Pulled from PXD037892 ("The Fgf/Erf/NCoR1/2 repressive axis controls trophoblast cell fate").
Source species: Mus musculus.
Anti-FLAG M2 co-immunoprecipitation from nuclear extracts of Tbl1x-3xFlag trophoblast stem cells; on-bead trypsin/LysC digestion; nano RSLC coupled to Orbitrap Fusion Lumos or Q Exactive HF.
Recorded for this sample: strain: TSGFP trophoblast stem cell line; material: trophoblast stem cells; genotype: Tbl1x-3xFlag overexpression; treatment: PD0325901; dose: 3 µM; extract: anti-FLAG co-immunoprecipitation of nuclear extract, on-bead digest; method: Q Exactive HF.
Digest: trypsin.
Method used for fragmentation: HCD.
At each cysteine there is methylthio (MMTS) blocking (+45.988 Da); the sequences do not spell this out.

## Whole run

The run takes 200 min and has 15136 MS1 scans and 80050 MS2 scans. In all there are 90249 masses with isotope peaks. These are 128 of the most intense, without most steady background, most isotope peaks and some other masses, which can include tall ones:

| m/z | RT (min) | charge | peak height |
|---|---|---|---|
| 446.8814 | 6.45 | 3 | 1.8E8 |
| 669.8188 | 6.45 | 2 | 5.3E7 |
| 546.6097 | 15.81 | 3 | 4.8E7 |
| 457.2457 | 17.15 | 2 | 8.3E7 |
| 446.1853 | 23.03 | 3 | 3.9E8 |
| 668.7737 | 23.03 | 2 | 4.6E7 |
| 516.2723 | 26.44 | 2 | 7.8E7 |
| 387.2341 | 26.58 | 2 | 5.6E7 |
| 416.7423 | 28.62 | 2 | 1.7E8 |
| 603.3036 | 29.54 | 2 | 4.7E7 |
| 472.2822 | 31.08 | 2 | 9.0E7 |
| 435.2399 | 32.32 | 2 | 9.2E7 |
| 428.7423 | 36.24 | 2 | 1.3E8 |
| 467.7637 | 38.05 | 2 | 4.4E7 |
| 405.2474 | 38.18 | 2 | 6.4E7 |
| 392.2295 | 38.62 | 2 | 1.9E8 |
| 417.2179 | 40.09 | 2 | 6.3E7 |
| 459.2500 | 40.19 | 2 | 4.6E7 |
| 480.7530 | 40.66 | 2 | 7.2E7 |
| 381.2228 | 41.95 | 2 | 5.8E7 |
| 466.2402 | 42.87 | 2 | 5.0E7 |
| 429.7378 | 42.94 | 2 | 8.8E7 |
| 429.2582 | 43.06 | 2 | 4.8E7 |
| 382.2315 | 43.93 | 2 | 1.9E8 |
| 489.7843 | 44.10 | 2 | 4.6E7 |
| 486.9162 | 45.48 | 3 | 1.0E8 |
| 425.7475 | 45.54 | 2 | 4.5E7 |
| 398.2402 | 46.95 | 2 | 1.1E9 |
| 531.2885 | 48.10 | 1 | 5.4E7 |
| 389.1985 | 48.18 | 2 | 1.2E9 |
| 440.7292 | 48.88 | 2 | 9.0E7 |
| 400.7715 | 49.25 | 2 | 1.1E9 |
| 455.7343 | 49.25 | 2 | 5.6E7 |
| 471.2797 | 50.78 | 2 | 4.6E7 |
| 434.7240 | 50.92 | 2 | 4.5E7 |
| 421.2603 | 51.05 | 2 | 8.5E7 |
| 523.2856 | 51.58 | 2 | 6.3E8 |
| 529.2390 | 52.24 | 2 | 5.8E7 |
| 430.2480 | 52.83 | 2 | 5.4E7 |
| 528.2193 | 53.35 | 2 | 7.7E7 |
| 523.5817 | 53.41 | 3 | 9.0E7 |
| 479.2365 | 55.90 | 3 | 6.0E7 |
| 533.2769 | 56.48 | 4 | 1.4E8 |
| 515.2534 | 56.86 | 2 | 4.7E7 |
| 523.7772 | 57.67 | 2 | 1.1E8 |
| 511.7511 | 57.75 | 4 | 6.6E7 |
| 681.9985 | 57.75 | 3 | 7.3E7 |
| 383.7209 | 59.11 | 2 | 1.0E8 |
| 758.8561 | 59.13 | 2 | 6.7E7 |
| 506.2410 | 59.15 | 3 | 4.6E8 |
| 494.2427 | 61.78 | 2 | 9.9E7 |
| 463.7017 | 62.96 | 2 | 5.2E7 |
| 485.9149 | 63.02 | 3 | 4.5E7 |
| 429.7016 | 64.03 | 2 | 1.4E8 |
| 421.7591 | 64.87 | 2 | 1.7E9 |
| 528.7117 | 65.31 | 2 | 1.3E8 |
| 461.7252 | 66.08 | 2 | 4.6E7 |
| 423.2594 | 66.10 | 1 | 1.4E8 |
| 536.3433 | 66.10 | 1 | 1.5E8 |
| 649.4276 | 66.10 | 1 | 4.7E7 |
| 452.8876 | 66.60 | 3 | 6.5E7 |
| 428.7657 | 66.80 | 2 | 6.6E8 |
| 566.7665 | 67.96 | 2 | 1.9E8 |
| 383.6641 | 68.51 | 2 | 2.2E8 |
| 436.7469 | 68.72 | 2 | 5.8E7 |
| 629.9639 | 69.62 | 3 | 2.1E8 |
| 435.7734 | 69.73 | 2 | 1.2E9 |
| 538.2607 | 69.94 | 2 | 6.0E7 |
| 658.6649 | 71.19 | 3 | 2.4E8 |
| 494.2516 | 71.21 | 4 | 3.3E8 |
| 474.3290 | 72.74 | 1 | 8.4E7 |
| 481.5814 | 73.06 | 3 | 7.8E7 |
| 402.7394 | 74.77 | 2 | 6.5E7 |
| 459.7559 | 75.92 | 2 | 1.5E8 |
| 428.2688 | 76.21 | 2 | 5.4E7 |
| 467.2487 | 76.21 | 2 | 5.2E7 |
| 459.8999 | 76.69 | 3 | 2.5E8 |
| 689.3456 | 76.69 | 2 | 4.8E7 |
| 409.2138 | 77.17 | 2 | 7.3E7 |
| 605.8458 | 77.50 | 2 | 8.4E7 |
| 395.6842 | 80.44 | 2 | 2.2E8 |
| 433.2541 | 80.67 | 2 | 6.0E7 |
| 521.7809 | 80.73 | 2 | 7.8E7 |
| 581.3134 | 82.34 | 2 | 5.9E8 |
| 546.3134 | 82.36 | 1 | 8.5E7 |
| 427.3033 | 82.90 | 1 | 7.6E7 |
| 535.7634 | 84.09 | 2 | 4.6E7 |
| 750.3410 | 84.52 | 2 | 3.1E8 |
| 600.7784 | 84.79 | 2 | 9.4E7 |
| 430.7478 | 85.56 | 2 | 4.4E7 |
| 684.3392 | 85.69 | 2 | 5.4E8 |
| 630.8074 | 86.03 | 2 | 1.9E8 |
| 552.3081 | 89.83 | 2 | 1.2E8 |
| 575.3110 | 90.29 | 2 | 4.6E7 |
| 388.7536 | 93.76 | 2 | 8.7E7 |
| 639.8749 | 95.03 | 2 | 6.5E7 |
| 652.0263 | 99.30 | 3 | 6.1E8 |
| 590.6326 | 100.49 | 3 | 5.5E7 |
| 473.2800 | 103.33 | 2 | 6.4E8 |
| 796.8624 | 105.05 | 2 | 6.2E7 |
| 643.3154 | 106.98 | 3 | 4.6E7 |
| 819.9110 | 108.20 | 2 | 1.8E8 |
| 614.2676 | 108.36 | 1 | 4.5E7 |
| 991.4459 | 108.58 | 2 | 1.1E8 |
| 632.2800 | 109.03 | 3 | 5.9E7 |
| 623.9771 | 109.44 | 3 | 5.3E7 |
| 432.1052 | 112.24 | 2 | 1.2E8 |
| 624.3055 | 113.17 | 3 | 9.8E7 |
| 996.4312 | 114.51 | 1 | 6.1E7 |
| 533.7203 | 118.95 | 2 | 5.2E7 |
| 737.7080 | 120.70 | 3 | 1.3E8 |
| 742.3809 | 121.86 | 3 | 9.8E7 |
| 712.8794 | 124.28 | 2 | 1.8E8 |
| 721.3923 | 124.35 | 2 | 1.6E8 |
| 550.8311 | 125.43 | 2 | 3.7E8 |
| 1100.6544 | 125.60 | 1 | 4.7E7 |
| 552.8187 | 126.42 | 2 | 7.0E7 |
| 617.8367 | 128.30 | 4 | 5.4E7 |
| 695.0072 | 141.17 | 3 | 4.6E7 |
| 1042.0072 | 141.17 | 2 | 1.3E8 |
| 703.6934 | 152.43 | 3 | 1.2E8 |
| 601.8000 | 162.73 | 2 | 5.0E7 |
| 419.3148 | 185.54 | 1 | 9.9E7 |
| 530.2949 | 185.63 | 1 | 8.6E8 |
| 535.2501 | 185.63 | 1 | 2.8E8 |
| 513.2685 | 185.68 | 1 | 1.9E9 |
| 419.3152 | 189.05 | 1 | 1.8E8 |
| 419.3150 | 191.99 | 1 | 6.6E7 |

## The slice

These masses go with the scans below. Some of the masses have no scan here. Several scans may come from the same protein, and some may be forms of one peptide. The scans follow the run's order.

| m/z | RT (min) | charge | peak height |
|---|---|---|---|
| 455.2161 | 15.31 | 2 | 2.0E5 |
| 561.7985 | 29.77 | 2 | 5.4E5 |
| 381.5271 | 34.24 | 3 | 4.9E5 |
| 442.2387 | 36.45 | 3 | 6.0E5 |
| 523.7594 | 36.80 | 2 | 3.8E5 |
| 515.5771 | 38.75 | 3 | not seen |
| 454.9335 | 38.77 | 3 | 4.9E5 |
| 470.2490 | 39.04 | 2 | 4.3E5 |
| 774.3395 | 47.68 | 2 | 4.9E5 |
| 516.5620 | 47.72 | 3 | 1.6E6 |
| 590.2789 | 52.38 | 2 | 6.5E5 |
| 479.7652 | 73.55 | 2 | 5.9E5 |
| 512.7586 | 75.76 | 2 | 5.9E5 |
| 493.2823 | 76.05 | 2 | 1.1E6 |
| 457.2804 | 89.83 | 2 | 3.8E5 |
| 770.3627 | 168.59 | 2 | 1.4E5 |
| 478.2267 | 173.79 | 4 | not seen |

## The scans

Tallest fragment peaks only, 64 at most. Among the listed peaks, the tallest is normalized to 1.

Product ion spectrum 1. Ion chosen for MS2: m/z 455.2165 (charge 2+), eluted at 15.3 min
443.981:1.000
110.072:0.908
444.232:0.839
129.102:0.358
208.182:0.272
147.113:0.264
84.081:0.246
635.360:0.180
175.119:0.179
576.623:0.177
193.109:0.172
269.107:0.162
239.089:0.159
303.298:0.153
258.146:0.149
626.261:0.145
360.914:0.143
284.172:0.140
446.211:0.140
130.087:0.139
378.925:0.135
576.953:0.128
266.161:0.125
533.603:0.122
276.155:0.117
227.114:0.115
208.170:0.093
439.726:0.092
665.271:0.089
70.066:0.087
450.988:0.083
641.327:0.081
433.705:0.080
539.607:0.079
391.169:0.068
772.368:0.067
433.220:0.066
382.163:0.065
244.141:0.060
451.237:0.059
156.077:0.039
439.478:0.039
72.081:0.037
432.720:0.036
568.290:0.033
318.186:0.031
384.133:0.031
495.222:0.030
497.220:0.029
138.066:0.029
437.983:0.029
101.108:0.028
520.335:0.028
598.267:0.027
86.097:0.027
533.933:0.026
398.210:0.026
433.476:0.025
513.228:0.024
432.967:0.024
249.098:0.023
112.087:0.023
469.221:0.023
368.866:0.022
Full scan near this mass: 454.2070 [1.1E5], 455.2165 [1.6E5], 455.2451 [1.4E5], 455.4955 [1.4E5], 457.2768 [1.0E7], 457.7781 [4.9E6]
Suggested sequence: HMDLEHK [99%]
From: Chromodomain-helicase-DNA-binding protein 8 (Chd8, Q09XV5)
Fragment matches:
147.113	y_1
284.172	y_2
641.327	y_5
772.368	y_6
269.107	b_2
384.133	b_3
497.220	b_4
626.261	b_5
382.163	b_6^2
129.102	y_1-H2O
130.087	y_1-NH3
266.161	y_2-H2O
469.221	a_4
598.267	a_5
446.211	parent-H2O^2
495.222	internal DLEH
84.081	imm(K-NH3)
86.097	imm(L/I)
101.108	imm(K)
110.072	imm(H)

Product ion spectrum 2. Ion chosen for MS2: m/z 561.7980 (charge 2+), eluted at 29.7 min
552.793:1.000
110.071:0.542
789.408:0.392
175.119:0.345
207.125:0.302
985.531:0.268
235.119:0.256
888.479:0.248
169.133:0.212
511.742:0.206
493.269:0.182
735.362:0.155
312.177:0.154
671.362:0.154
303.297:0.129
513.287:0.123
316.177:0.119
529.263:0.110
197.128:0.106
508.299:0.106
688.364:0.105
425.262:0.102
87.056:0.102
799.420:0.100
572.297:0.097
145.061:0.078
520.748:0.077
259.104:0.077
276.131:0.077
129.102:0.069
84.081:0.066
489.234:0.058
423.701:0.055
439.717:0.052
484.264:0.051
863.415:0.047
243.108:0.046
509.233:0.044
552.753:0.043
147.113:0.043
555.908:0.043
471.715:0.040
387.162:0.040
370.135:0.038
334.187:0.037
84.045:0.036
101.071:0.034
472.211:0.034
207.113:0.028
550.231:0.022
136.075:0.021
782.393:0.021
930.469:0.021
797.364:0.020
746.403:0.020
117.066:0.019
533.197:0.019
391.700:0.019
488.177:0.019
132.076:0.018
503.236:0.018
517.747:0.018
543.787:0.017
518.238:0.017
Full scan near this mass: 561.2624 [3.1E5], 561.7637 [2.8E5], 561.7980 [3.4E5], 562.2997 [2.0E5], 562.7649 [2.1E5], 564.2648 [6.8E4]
Suggested sequence: HPVTGEVVER [99%]
From: Uncharacterized protein C6orf132 homolog (Q91Z58)
Fragment matches:
175.119	y_1
316.177	y_5^2
688.364	y_6
789.408	y_7
888.479	y_8
985.531	y_9
493.269	y_9^2
235.119	b_2
334.187	b_3
484.264	y_9-H2O^2
930.469	b_9-H2O
207.125	a_2
552.793	parent-H2O^2
169.133	internal PV-CO
197.128	internal PV
84.045	imm(E-H2O)
110.071	imm(H)
Likely also present: SGNQYM(ox)LHR (2+, m/z 561.26): b_2 145.061, b_3 259.104, y_2 312.177, b_4 387.162, y_3 425.262, y_4 572.297, y_5 735.362, y_6 863.415

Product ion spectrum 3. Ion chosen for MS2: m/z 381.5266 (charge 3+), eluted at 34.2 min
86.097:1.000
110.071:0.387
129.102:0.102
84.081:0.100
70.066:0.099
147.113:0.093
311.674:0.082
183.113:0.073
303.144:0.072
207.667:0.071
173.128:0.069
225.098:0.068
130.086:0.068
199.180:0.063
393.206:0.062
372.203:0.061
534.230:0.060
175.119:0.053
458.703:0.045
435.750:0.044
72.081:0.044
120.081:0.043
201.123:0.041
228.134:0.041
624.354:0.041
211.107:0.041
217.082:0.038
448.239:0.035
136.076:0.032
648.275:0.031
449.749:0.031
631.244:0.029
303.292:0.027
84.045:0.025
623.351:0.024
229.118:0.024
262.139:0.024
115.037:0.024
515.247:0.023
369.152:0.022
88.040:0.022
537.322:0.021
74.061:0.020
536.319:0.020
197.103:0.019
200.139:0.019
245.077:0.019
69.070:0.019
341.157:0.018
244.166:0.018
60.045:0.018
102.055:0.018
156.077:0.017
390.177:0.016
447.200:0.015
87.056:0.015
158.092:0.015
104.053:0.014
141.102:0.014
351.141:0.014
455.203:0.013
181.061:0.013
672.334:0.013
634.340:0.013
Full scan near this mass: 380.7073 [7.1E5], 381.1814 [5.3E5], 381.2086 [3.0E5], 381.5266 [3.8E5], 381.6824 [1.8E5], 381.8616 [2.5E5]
Suggested sequence: ILDESHSVDK [98%]
From: Chromodomain-helicase-DNA-binding protein 8 (Chd8, Q09XV5)
Fragment matches:
147.113	y_1
74.061	y_1^2
262.139	y_2
448.239	y_4
672.334	y_6
458.703	y_8^2
515.247	y_9^2
129.102	y_1-H2O
130.086	y_1-NH3
199.180	a_2
197.103	internal SH-CO
201.123	internal LD-CO
217.082	internal ES
225.098	internal SH
229.118	internal LD
245.077	internal DE
60.045	imm(S)
72.081	imm(V)
84.045	imm(E-H2O)
84.081	imm(K-NH3)
86.097	imm(L/I)
88.040	imm(D)
102.055	imm(E)
110.071	imm(H)

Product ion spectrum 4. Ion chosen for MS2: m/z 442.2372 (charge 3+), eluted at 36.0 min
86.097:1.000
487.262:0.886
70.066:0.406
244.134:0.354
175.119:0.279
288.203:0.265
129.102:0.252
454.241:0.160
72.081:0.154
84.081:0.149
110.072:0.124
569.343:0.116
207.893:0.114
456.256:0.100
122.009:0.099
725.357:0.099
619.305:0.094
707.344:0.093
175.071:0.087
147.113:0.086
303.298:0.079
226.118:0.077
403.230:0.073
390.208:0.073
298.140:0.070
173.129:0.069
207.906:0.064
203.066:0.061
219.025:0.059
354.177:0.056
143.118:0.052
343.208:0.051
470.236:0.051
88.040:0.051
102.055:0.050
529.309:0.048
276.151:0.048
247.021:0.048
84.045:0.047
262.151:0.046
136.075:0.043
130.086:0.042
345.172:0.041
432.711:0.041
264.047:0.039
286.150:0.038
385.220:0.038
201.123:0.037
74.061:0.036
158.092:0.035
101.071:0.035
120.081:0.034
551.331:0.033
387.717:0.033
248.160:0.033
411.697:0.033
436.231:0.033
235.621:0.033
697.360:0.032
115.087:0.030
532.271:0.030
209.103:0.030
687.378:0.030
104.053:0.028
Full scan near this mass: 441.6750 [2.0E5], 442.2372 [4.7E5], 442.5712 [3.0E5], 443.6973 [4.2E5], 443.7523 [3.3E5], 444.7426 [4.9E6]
Suggested sequence: ERPAPSSLPQSR [99%]
From: Uncharacterized protein C6orf132 homolog (Q91Z58)
Fragment matches:
175.119	y_1
262.151	y_2
390.208	y_3
487.262	y_4
244.134	y_4^2
687.378	y_6
436.231	y_8^2
286.150	b_2
454.241	b_4
276.151	b_5^2
725.357	b_7
158.092	y_1-NH3
470.236	y_4-NH3
235.621	y_4-NH3^2
707.344	b_7-H2O
354.177	b_7-H2O^2
102.055	a_1
697.360	a_7
173.129	internal SL-CO
175.071	internal SS
201.123	internal SL
226.118	internal PQ
70.066	imm(P)
84.045	imm(E-H2O)
86.097	imm(L/I)
101.071	imm(Q)

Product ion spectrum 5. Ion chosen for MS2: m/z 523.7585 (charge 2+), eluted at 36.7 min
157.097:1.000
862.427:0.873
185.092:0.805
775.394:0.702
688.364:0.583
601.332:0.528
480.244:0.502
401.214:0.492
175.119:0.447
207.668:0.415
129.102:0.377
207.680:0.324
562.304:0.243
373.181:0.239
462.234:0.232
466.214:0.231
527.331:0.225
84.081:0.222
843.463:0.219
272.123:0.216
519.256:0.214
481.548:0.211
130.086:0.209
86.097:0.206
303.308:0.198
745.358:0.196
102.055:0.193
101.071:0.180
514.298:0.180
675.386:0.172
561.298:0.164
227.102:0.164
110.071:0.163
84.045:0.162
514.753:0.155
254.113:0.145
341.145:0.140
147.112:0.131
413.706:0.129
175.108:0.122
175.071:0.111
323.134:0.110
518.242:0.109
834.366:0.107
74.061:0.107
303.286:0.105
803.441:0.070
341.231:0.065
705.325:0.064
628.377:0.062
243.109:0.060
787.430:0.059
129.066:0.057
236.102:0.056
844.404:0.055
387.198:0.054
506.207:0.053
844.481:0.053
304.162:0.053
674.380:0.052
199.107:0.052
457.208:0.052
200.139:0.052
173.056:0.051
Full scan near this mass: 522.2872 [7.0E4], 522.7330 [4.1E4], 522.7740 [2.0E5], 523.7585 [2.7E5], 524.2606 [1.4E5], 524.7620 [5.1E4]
Suggested sequence: SPSSSSLPER [99%]
From: Uncharacterized protein C6orf132 homolog (Q91Z58)
Fragment matches:
175.119	y_1
304.162	y_2
401.214	y_3
514.298	y_4
601.332	y_5
688.364	y_6
775.394	y_7
862.427	y_8
480.244	y_9^2
185.092	b_2
272.123	b_3
254.113	b_3-H2O
341.145	b_4-H2O
157.097	a_2
514.753	parent-H2O^2
175.071	internal SS
199.107	internal PE-CO
227.102	internal PE
84.045	imm(E-H2O)
86.097	imm(L/I)
102.055	imm(E)
Likely also present: GGQQLVASER (2+, m/z 522.78): b_3 243.109, y_4 462.234, y_5 561.298, y_6 674.380

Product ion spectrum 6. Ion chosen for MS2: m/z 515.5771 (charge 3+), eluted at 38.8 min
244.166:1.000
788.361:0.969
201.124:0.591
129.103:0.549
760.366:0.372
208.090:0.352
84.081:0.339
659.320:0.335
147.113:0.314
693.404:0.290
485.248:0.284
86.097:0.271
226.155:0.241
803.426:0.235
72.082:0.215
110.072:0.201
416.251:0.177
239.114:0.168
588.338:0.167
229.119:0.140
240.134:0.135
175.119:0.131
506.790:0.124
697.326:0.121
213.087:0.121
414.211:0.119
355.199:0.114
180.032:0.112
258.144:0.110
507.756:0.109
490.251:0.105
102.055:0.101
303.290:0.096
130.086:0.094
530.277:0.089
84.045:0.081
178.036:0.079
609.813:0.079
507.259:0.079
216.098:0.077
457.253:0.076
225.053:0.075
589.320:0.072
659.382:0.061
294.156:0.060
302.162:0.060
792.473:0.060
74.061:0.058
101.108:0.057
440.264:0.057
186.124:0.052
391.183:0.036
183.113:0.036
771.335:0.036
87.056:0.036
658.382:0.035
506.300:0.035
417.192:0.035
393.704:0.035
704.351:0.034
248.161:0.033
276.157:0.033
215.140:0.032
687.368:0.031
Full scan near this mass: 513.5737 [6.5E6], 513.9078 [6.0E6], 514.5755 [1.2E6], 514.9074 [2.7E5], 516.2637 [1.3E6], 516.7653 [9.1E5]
Suggested sequence: ARGEAPDSGDVVDEK [99%]
From: Uncharacterized protein C6orf132 homolog (Q91Z58)
Fragment matches:
147.113	y_1
74.061	y_1^2
276.157	y_2
391.183	y_3
490.251	y_4
589.320	y_5
704.351	y_6
414.211	b_4
485.248	b_5
697.326	b_7
129.103	y_1-H2O
130.086	y_1-NH3
258.144	y_2-H2O
457.253	a_5
72.082	imm(V)
84.045	imm(E-H2O)
84.081	imm(K-NH3)
101.108	imm(K)
102.055	imm(E)
Likely also present: RMEIEEPK (2+, m/z 516.26): y_2 244.166, b_3 417.192, b_4 530.277, b_5 659.320, b_6 788.361

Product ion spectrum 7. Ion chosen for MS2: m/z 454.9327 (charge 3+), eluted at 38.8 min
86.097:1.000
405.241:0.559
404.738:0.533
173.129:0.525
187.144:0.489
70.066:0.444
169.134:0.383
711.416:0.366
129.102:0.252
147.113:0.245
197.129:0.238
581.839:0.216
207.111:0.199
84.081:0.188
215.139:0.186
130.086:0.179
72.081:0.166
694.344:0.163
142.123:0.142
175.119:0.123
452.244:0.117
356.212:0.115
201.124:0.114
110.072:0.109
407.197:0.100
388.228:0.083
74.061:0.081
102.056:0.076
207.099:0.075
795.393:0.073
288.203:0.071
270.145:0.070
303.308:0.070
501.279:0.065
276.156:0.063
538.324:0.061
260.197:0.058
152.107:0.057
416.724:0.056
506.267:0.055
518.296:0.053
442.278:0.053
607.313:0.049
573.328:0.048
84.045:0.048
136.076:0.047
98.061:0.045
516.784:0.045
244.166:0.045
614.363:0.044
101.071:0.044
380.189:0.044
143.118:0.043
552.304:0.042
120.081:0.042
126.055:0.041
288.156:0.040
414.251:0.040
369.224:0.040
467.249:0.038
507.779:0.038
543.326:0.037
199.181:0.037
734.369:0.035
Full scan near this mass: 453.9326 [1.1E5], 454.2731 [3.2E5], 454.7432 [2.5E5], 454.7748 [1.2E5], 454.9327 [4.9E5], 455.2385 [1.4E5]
Suggested sequence: SLSHRPGPTVALK [99%]
From: Uncharacterized protein C6orf132 homolog (Q91Z58)
Fragment matches:
147.113	y_1
74.061	y_1^2
260.197	y_2
538.324	y_10^2
581.839	y_11^2
388.228	y_11^3
201.124	b_2
288.156	b_3
416.724	b_8^2
467.249	b_9^2
516.784	b_10^2
552.304	b_11^2
129.102	y_1-H2O
130.086	y_1-NH3
573.328	y_11-NH3^2
270.145	b_3-H2O
507.779	b_10-H2O^2
173.129	a_2
70.066	imm(P)
72.081	imm(V)
84.081	imm(K-NH3)
86.097	imm(L/I)
110.072	imm(H)

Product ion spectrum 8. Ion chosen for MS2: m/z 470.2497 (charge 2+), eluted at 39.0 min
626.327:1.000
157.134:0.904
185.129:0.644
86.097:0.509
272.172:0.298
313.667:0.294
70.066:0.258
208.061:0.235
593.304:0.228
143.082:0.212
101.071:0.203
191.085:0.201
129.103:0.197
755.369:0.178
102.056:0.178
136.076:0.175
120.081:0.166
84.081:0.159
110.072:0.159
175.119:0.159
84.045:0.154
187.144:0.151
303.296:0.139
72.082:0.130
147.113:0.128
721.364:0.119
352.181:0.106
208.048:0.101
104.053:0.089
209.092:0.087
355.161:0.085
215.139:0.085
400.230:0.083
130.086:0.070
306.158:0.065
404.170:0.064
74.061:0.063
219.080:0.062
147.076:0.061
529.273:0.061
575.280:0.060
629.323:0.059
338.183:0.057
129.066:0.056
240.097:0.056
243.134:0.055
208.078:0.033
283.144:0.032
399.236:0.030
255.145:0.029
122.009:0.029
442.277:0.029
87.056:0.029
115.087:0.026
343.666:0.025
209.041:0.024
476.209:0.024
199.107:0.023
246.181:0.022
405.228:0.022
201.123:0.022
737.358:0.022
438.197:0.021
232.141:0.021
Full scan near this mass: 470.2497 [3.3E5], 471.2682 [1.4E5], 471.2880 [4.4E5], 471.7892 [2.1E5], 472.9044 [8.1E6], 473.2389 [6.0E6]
Suggested sequence: ALEPEQPR [99%]
From: Uncharacterized protein C6orf132 homolog (Q91Z58)
Fragment matches:
175.119	y_1
272.172	y_2
400.230	y_3
529.273	y_4
626.327	y_5
313.667	y_5^2
755.369	y_6
185.129	b_2
255.145	y_2-NH3
737.358	y_6-H2O
157.134	a_2
215.139	internal LE-CO
243.134	internal LE
355.161	internal PEQ
70.066	imm(P)
84.045	imm(E-H2O)
86.097	imm(L/I)
101.071	imm(Q)
102.056	imm(E)

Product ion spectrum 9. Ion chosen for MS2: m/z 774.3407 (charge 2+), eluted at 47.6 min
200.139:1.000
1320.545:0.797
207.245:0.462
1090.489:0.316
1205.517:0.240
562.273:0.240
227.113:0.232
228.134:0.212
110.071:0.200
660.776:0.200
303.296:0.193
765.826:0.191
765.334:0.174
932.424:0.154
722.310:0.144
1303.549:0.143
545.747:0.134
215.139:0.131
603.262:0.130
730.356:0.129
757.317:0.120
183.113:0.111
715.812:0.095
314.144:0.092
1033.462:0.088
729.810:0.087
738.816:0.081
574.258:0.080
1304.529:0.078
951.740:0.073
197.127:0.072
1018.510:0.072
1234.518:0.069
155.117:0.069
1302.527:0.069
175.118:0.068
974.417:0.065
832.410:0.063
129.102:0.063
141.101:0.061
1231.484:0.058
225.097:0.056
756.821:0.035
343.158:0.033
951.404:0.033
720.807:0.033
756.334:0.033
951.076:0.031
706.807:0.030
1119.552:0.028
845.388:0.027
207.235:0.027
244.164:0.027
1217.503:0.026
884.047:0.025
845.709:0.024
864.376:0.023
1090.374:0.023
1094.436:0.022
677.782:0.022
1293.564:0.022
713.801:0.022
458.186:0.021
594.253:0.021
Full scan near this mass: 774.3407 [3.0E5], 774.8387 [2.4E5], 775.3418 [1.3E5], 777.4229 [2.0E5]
Suggested sequence: NIDDGTSDRPYSHA [99%]
From: Large ribosomal subunit protein eL27 (Rpl27, P61358)
Fragment matches:
227.113	y_2
314.144	y_3
574.258	y_5
730.356	y_6
845.388	y_7
932.424	y_8
1033.462	y_9
1090.489	y_10
545.747	y_10^2
1205.517	y_11
603.262	y_11^2
1320.545	y_12
660.776	y_12^2
228.134	b_2
343.158	b_3
458.186	b_4
974.417	b_9
1234.518	b_11
729.810	b_13^2
594.253	y_11-H2O^2
1302.527	y_12-H2O
1217.503	b_11-NH3
1303.549	b_12-H2O
1304.529	b_12-NH3
720.807	b_13-H2O^2
200.139	a_2
765.334	parent-H2O^2
765.826	parent-NH3^2
225.097	internal SH
110.071	imm(H)

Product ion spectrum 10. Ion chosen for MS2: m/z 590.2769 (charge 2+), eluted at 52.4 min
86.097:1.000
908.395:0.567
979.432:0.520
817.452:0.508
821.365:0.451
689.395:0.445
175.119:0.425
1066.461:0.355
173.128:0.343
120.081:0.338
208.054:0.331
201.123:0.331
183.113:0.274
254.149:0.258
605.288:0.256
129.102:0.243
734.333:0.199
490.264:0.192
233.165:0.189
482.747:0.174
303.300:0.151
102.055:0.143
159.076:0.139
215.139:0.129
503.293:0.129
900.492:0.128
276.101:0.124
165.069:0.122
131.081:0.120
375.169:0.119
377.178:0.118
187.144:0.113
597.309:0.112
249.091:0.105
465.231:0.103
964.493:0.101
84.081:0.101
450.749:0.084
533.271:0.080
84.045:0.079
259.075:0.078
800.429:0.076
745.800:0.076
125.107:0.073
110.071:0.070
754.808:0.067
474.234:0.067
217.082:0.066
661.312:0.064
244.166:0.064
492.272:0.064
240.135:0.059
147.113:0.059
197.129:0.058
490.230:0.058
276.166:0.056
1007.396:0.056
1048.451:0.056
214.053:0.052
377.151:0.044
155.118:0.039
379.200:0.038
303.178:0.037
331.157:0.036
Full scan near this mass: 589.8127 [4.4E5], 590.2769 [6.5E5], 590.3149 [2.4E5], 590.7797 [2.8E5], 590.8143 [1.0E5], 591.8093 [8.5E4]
Suggested sequence: LSASSEDISDR [99%]
From: Mitogen-activated protein kinase kinase kinase 1 (Map3k1, P53349)
Fragment matches:
175.119	y_1
377.178	y_3
490.264	y_4
605.288	y_5
734.333	y_6
821.365	y_7
908.395	y_8
979.432	y_9
1066.461	y_10
201.123	b_2
1048.451	y_10-H2O
183.113	b_2-H2O
254.149	b_3-H2O
173.128	a_2
244.166	a_3
131.081	internal SA-CO
159.076	internal SA
217.082	internal SE
84.045	imm(E-H2O)
86.097	imm(L/I)
102.055	imm(E)
Likely also present: LTM(ox)QVSSLQR (2+, m/z 589.81): b_2 215.139, y_2 303.178, b_4 490.230, y_4 503.293, y_6 689.395, y_7 817.452, y_8 964.493

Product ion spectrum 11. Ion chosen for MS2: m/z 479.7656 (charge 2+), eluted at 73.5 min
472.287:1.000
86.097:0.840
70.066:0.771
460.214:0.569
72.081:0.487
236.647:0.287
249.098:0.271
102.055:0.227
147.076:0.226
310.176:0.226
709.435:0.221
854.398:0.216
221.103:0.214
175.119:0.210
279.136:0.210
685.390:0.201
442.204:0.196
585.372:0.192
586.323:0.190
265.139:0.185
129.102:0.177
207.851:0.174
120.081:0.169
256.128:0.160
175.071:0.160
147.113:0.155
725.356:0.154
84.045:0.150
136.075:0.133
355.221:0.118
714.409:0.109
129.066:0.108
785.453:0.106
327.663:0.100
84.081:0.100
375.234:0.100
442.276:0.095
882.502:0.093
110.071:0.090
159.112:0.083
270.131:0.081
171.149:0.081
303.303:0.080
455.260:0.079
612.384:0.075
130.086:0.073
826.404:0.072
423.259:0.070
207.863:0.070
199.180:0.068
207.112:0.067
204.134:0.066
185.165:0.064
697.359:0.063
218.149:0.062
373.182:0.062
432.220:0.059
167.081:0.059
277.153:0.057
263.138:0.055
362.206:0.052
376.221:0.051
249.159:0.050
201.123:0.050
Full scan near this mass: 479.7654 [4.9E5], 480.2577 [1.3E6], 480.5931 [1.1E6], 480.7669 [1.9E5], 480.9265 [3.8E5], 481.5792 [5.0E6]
Suggested sequence: SSVVYIYK [99%]
From: Small subunit processome component 20 homolog (Utp20, Q5XG71)
Fragment matches:
147.113	y_1
310.176	y_2
423.259	y_3
586.323	y_4
685.390	y_5
175.071	b_2
129.102	y_1-H2O
130.086	y_1-NH3
256.128	b_3-H2O
147.076	a_2
362.206	internal VVY
376.221	internal VYI
72.081	imm(V)
84.081	imm(K-NH3)
86.097	imm(L/I)
136.075	imm(Y)
Likely also present: RSESPPAELPSLR (3+, m/z 480.26): y_1 175.119, b_3 373.182, y_3 375.234, b_4 460.214, y_4 472.287, y_5 585.372, y_6 714.409, b_7 725.356, y_7 785.453, b_8 854.398, y_8 882.502

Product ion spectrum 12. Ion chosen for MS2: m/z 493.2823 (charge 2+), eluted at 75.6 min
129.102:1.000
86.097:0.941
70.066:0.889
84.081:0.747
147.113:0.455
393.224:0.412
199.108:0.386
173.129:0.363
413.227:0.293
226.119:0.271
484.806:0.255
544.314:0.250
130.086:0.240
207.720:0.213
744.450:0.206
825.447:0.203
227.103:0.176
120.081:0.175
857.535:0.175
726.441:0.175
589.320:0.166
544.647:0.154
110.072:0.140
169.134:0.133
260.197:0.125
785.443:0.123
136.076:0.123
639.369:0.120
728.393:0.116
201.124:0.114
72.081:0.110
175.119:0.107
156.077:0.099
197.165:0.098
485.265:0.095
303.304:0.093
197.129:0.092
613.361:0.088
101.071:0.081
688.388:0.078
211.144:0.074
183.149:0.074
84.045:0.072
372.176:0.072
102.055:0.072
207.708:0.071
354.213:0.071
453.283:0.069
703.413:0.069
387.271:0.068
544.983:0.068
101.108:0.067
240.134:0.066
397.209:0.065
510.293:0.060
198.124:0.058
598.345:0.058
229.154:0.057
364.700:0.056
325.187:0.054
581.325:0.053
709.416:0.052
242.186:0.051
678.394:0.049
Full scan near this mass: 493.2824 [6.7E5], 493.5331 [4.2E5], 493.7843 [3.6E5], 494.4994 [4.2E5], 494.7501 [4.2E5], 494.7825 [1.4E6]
Suggested sequence: SLPVAEIEK [85%] or SLPVAEEIK [10%]
From: ADP-ribosylation factor-like protein 4C (Arl4c, P61208)
Fragment matches, taking the likeliest candidate:
147.113	y_1
589.320	y_5
688.388	y_6
785.443	y_7
393.224	y_7^2
201.124	b_2
129.102	y_1-H2O
130.086	y_1-NH3
173.129	a_2
372.176	internal EIE
397.209	internal PVAE
510.293	internal PVAEI
70.066	imm(P)
72.081	imm(V)
84.045	imm(E-H2O)
84.081	imm(K-NH3)
86.097	imm(L/I)
101.108	imm(K)
102.055	imm(E)
Likely also present: KLEELLIK (2+, m/z 493.32): b_2 242.186, y_2 260.197, b_5 613.361, b_6 726.441, y_6 744.450, y_7 857.535

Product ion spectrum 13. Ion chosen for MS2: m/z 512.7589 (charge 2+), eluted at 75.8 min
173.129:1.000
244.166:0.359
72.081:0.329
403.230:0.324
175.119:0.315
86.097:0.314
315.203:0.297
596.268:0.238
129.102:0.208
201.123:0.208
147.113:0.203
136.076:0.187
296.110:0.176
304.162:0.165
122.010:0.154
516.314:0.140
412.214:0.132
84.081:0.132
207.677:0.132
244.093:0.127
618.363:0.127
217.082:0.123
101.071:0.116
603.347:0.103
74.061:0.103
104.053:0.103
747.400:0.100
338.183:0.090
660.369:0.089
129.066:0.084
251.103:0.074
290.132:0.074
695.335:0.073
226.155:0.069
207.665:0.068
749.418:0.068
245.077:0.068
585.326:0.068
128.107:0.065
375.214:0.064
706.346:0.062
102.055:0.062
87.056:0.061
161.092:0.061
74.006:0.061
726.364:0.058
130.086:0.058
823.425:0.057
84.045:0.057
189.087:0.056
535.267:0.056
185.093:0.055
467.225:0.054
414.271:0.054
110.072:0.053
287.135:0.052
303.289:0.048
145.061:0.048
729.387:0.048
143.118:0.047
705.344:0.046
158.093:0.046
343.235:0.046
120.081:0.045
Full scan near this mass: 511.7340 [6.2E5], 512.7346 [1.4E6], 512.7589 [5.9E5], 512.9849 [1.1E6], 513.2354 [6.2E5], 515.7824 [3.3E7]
Suggested sequence: AGDYGFVPAK [90%] or AGDYGFVAPK [5%]
From: Uncharacterized protein C6orf132 homolog (Q91Z58)
Fragment matches, taking the likeliest candidate:
147.113	y_1
315.203	y_3
414.271	y_4
618.363	y_6
129.066	b_2
244.093	b_3
129.102	y_1-H2O
130.086	y_1-NH3
201.123	y_2-NH3
101.071	a_2
72.081	imm(V)
84.081	imm(K-NH3)
120.081	imm(F)
136.076	imm(Y)

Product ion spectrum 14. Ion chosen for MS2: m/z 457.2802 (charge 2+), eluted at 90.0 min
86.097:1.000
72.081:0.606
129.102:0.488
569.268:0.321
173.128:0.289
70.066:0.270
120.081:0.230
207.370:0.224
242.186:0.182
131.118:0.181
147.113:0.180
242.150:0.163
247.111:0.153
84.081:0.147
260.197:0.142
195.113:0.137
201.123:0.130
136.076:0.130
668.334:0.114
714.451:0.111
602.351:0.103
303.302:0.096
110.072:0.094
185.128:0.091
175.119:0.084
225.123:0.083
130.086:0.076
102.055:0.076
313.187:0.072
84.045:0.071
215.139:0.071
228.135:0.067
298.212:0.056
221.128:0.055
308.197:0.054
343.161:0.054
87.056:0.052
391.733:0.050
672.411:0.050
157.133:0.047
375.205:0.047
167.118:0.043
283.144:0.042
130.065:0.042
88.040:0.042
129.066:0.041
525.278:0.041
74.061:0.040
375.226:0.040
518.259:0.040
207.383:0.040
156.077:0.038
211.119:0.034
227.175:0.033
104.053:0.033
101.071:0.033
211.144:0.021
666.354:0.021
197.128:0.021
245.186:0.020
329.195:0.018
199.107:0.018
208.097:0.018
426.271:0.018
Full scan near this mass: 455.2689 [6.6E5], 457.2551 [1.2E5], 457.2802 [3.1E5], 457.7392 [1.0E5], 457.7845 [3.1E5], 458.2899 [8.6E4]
Suggested sequence: LQAILKPM [30%] or LQALLEAR [25%] or something else [45%]
From: Chromodomain-helicase-DNA-binding protein 8 (Chd8, Q09XV5) (or a close relative), if the peptide is right
Fragment matches, taking the likeliest candidate:
247.111	y_2
375.205	y_3
672.411	y_6
242.150	b_2
313.187	b_3
426.271	b_4
225.123	b_2-NH3
298.212	internal AIL
70.066	imm(P)
84.045	imm(Q-NH3)
84.081	imm(K-NH3)
86.097	imm(L/I)
101.071	imm(Q)
104.053	imm(M)

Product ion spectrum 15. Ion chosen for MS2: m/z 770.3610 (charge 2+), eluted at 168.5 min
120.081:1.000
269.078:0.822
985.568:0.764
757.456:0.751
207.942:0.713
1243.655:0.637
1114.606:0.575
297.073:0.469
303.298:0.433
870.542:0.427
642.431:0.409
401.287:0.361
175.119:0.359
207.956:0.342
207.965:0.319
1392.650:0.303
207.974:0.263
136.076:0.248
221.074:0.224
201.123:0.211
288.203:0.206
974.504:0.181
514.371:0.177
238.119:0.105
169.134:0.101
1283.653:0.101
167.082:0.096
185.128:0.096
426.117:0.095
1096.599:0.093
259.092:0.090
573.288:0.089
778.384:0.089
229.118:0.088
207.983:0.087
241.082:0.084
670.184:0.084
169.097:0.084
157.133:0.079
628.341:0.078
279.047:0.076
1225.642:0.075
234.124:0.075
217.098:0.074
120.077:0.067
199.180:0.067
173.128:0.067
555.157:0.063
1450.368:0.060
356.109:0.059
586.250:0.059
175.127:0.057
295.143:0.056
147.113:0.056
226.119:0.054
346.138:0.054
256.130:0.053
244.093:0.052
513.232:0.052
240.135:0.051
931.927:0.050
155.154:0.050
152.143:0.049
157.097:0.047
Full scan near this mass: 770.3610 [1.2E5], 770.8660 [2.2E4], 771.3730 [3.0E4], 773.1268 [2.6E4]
Suggested sequence: FCEEDIDQILLR [99%]
From: Chromodomain-helicase-DNA-binding protein 8 (Chd8, Q09XV5) (or a close relative)
Fragment matches:
175.119	y_1
288.203	y_2
401.287	y_3
514.371	y_4
642.431	y_5
757.456	y_6
870.542	y_7
985.568	y_8
1114.606	y_9
1243.655	y_10
1392.650	y_11
297.073	b_2
426.117	b_3
555.157	b_4
670.184	b_5
1096.599	y_9-H2O
1225.642	y_10-H2O
269.078	a_2
201.123	internal DI-CO
229.118	internal DI
241.082	internal EE-H2O
244.093	internal DQ
259.092	internal EE
279.047	internal CE
120.081	imm(F)

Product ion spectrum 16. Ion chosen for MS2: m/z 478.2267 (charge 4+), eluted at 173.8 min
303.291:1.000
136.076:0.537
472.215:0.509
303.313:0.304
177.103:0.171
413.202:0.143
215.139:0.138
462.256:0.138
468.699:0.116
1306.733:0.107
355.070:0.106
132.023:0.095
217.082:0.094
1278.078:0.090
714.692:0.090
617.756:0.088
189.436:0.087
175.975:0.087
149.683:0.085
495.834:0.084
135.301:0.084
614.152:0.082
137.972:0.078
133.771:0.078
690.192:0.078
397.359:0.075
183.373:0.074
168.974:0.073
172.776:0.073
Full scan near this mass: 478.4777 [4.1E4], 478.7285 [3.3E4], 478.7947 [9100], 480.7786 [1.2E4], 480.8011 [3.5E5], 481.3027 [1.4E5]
Suggested sequence: none found

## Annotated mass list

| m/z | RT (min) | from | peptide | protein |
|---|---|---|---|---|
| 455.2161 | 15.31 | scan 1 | HMDLEHK | Chd8 |
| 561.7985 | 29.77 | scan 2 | HPVTGEVVER | Uncharacterized protein C6orf132 homolog (Q91Z58) |
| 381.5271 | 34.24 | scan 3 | ILDESHSVDK | Chd8 |
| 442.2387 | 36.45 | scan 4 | ERPAPSSLPQSR | Uncharacterized protein C6orf132 homolog (Q91Z58) |
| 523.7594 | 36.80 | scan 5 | SPSSSSLPER | Uncharacterized protein C6orf132 homolog (Q91Z58) |
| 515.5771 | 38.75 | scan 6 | ARGEAPDSGDVVDEK | Uncharacterized protein C6orf132 homolog (Q91Z58) |
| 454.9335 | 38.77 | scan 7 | SLSHRPGPTVALK | Uncharacterized protein C6orf132 homolog (Q91Z58) |
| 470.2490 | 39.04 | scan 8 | ALEPEQPR | Uncharacterized protein C6orf132 homolog (Q91Z58) |
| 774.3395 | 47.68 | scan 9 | NIDDGTSDRPYSHA | Rpl27 |
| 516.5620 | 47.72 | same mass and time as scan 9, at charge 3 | NIDDGTSDRPYSHA | Rpl27 |
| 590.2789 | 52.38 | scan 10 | LSASSEDISDR | Map3k1 |
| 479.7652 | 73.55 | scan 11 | SSVVYIYK | Utp20 |
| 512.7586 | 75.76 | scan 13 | AGDYGFVPAK | Uncharacterized protein C6orf132 homolog (Q91Z58) |
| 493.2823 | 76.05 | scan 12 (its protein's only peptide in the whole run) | SLPVAEIEK | Arl4c (rests on one peptide) |
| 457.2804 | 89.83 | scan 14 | LQAILKPM (only a guess) | Chd8 (or a close relative), if the peptide is right |
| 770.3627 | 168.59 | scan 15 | FCEEDIDQILLR | Chd8 (or a close relative) |
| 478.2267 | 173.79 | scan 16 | unassigned | - |

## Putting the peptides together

- Scans 1, 3 and 15: 3 peptides of Chromodomain-helicase-DNA-binding protein 8 (Chd8, Q09XV5). These scans cover residues 731-740, 968-974 and 1327-1338 of its 2582 residues. 1 of the peptides could also come from a close relative. Scan 14 may belong here too.
- Scans 2, 4, 5, 6, 7, 8 and 13: 7 peptides of Uncharacterized protein C6orf132 homolog (Q91Z58). These scans cover residues 352-359, 482-494, 525-534, 803-817, 839-848, 962-973 and 1156-1165 of its 1206 residues.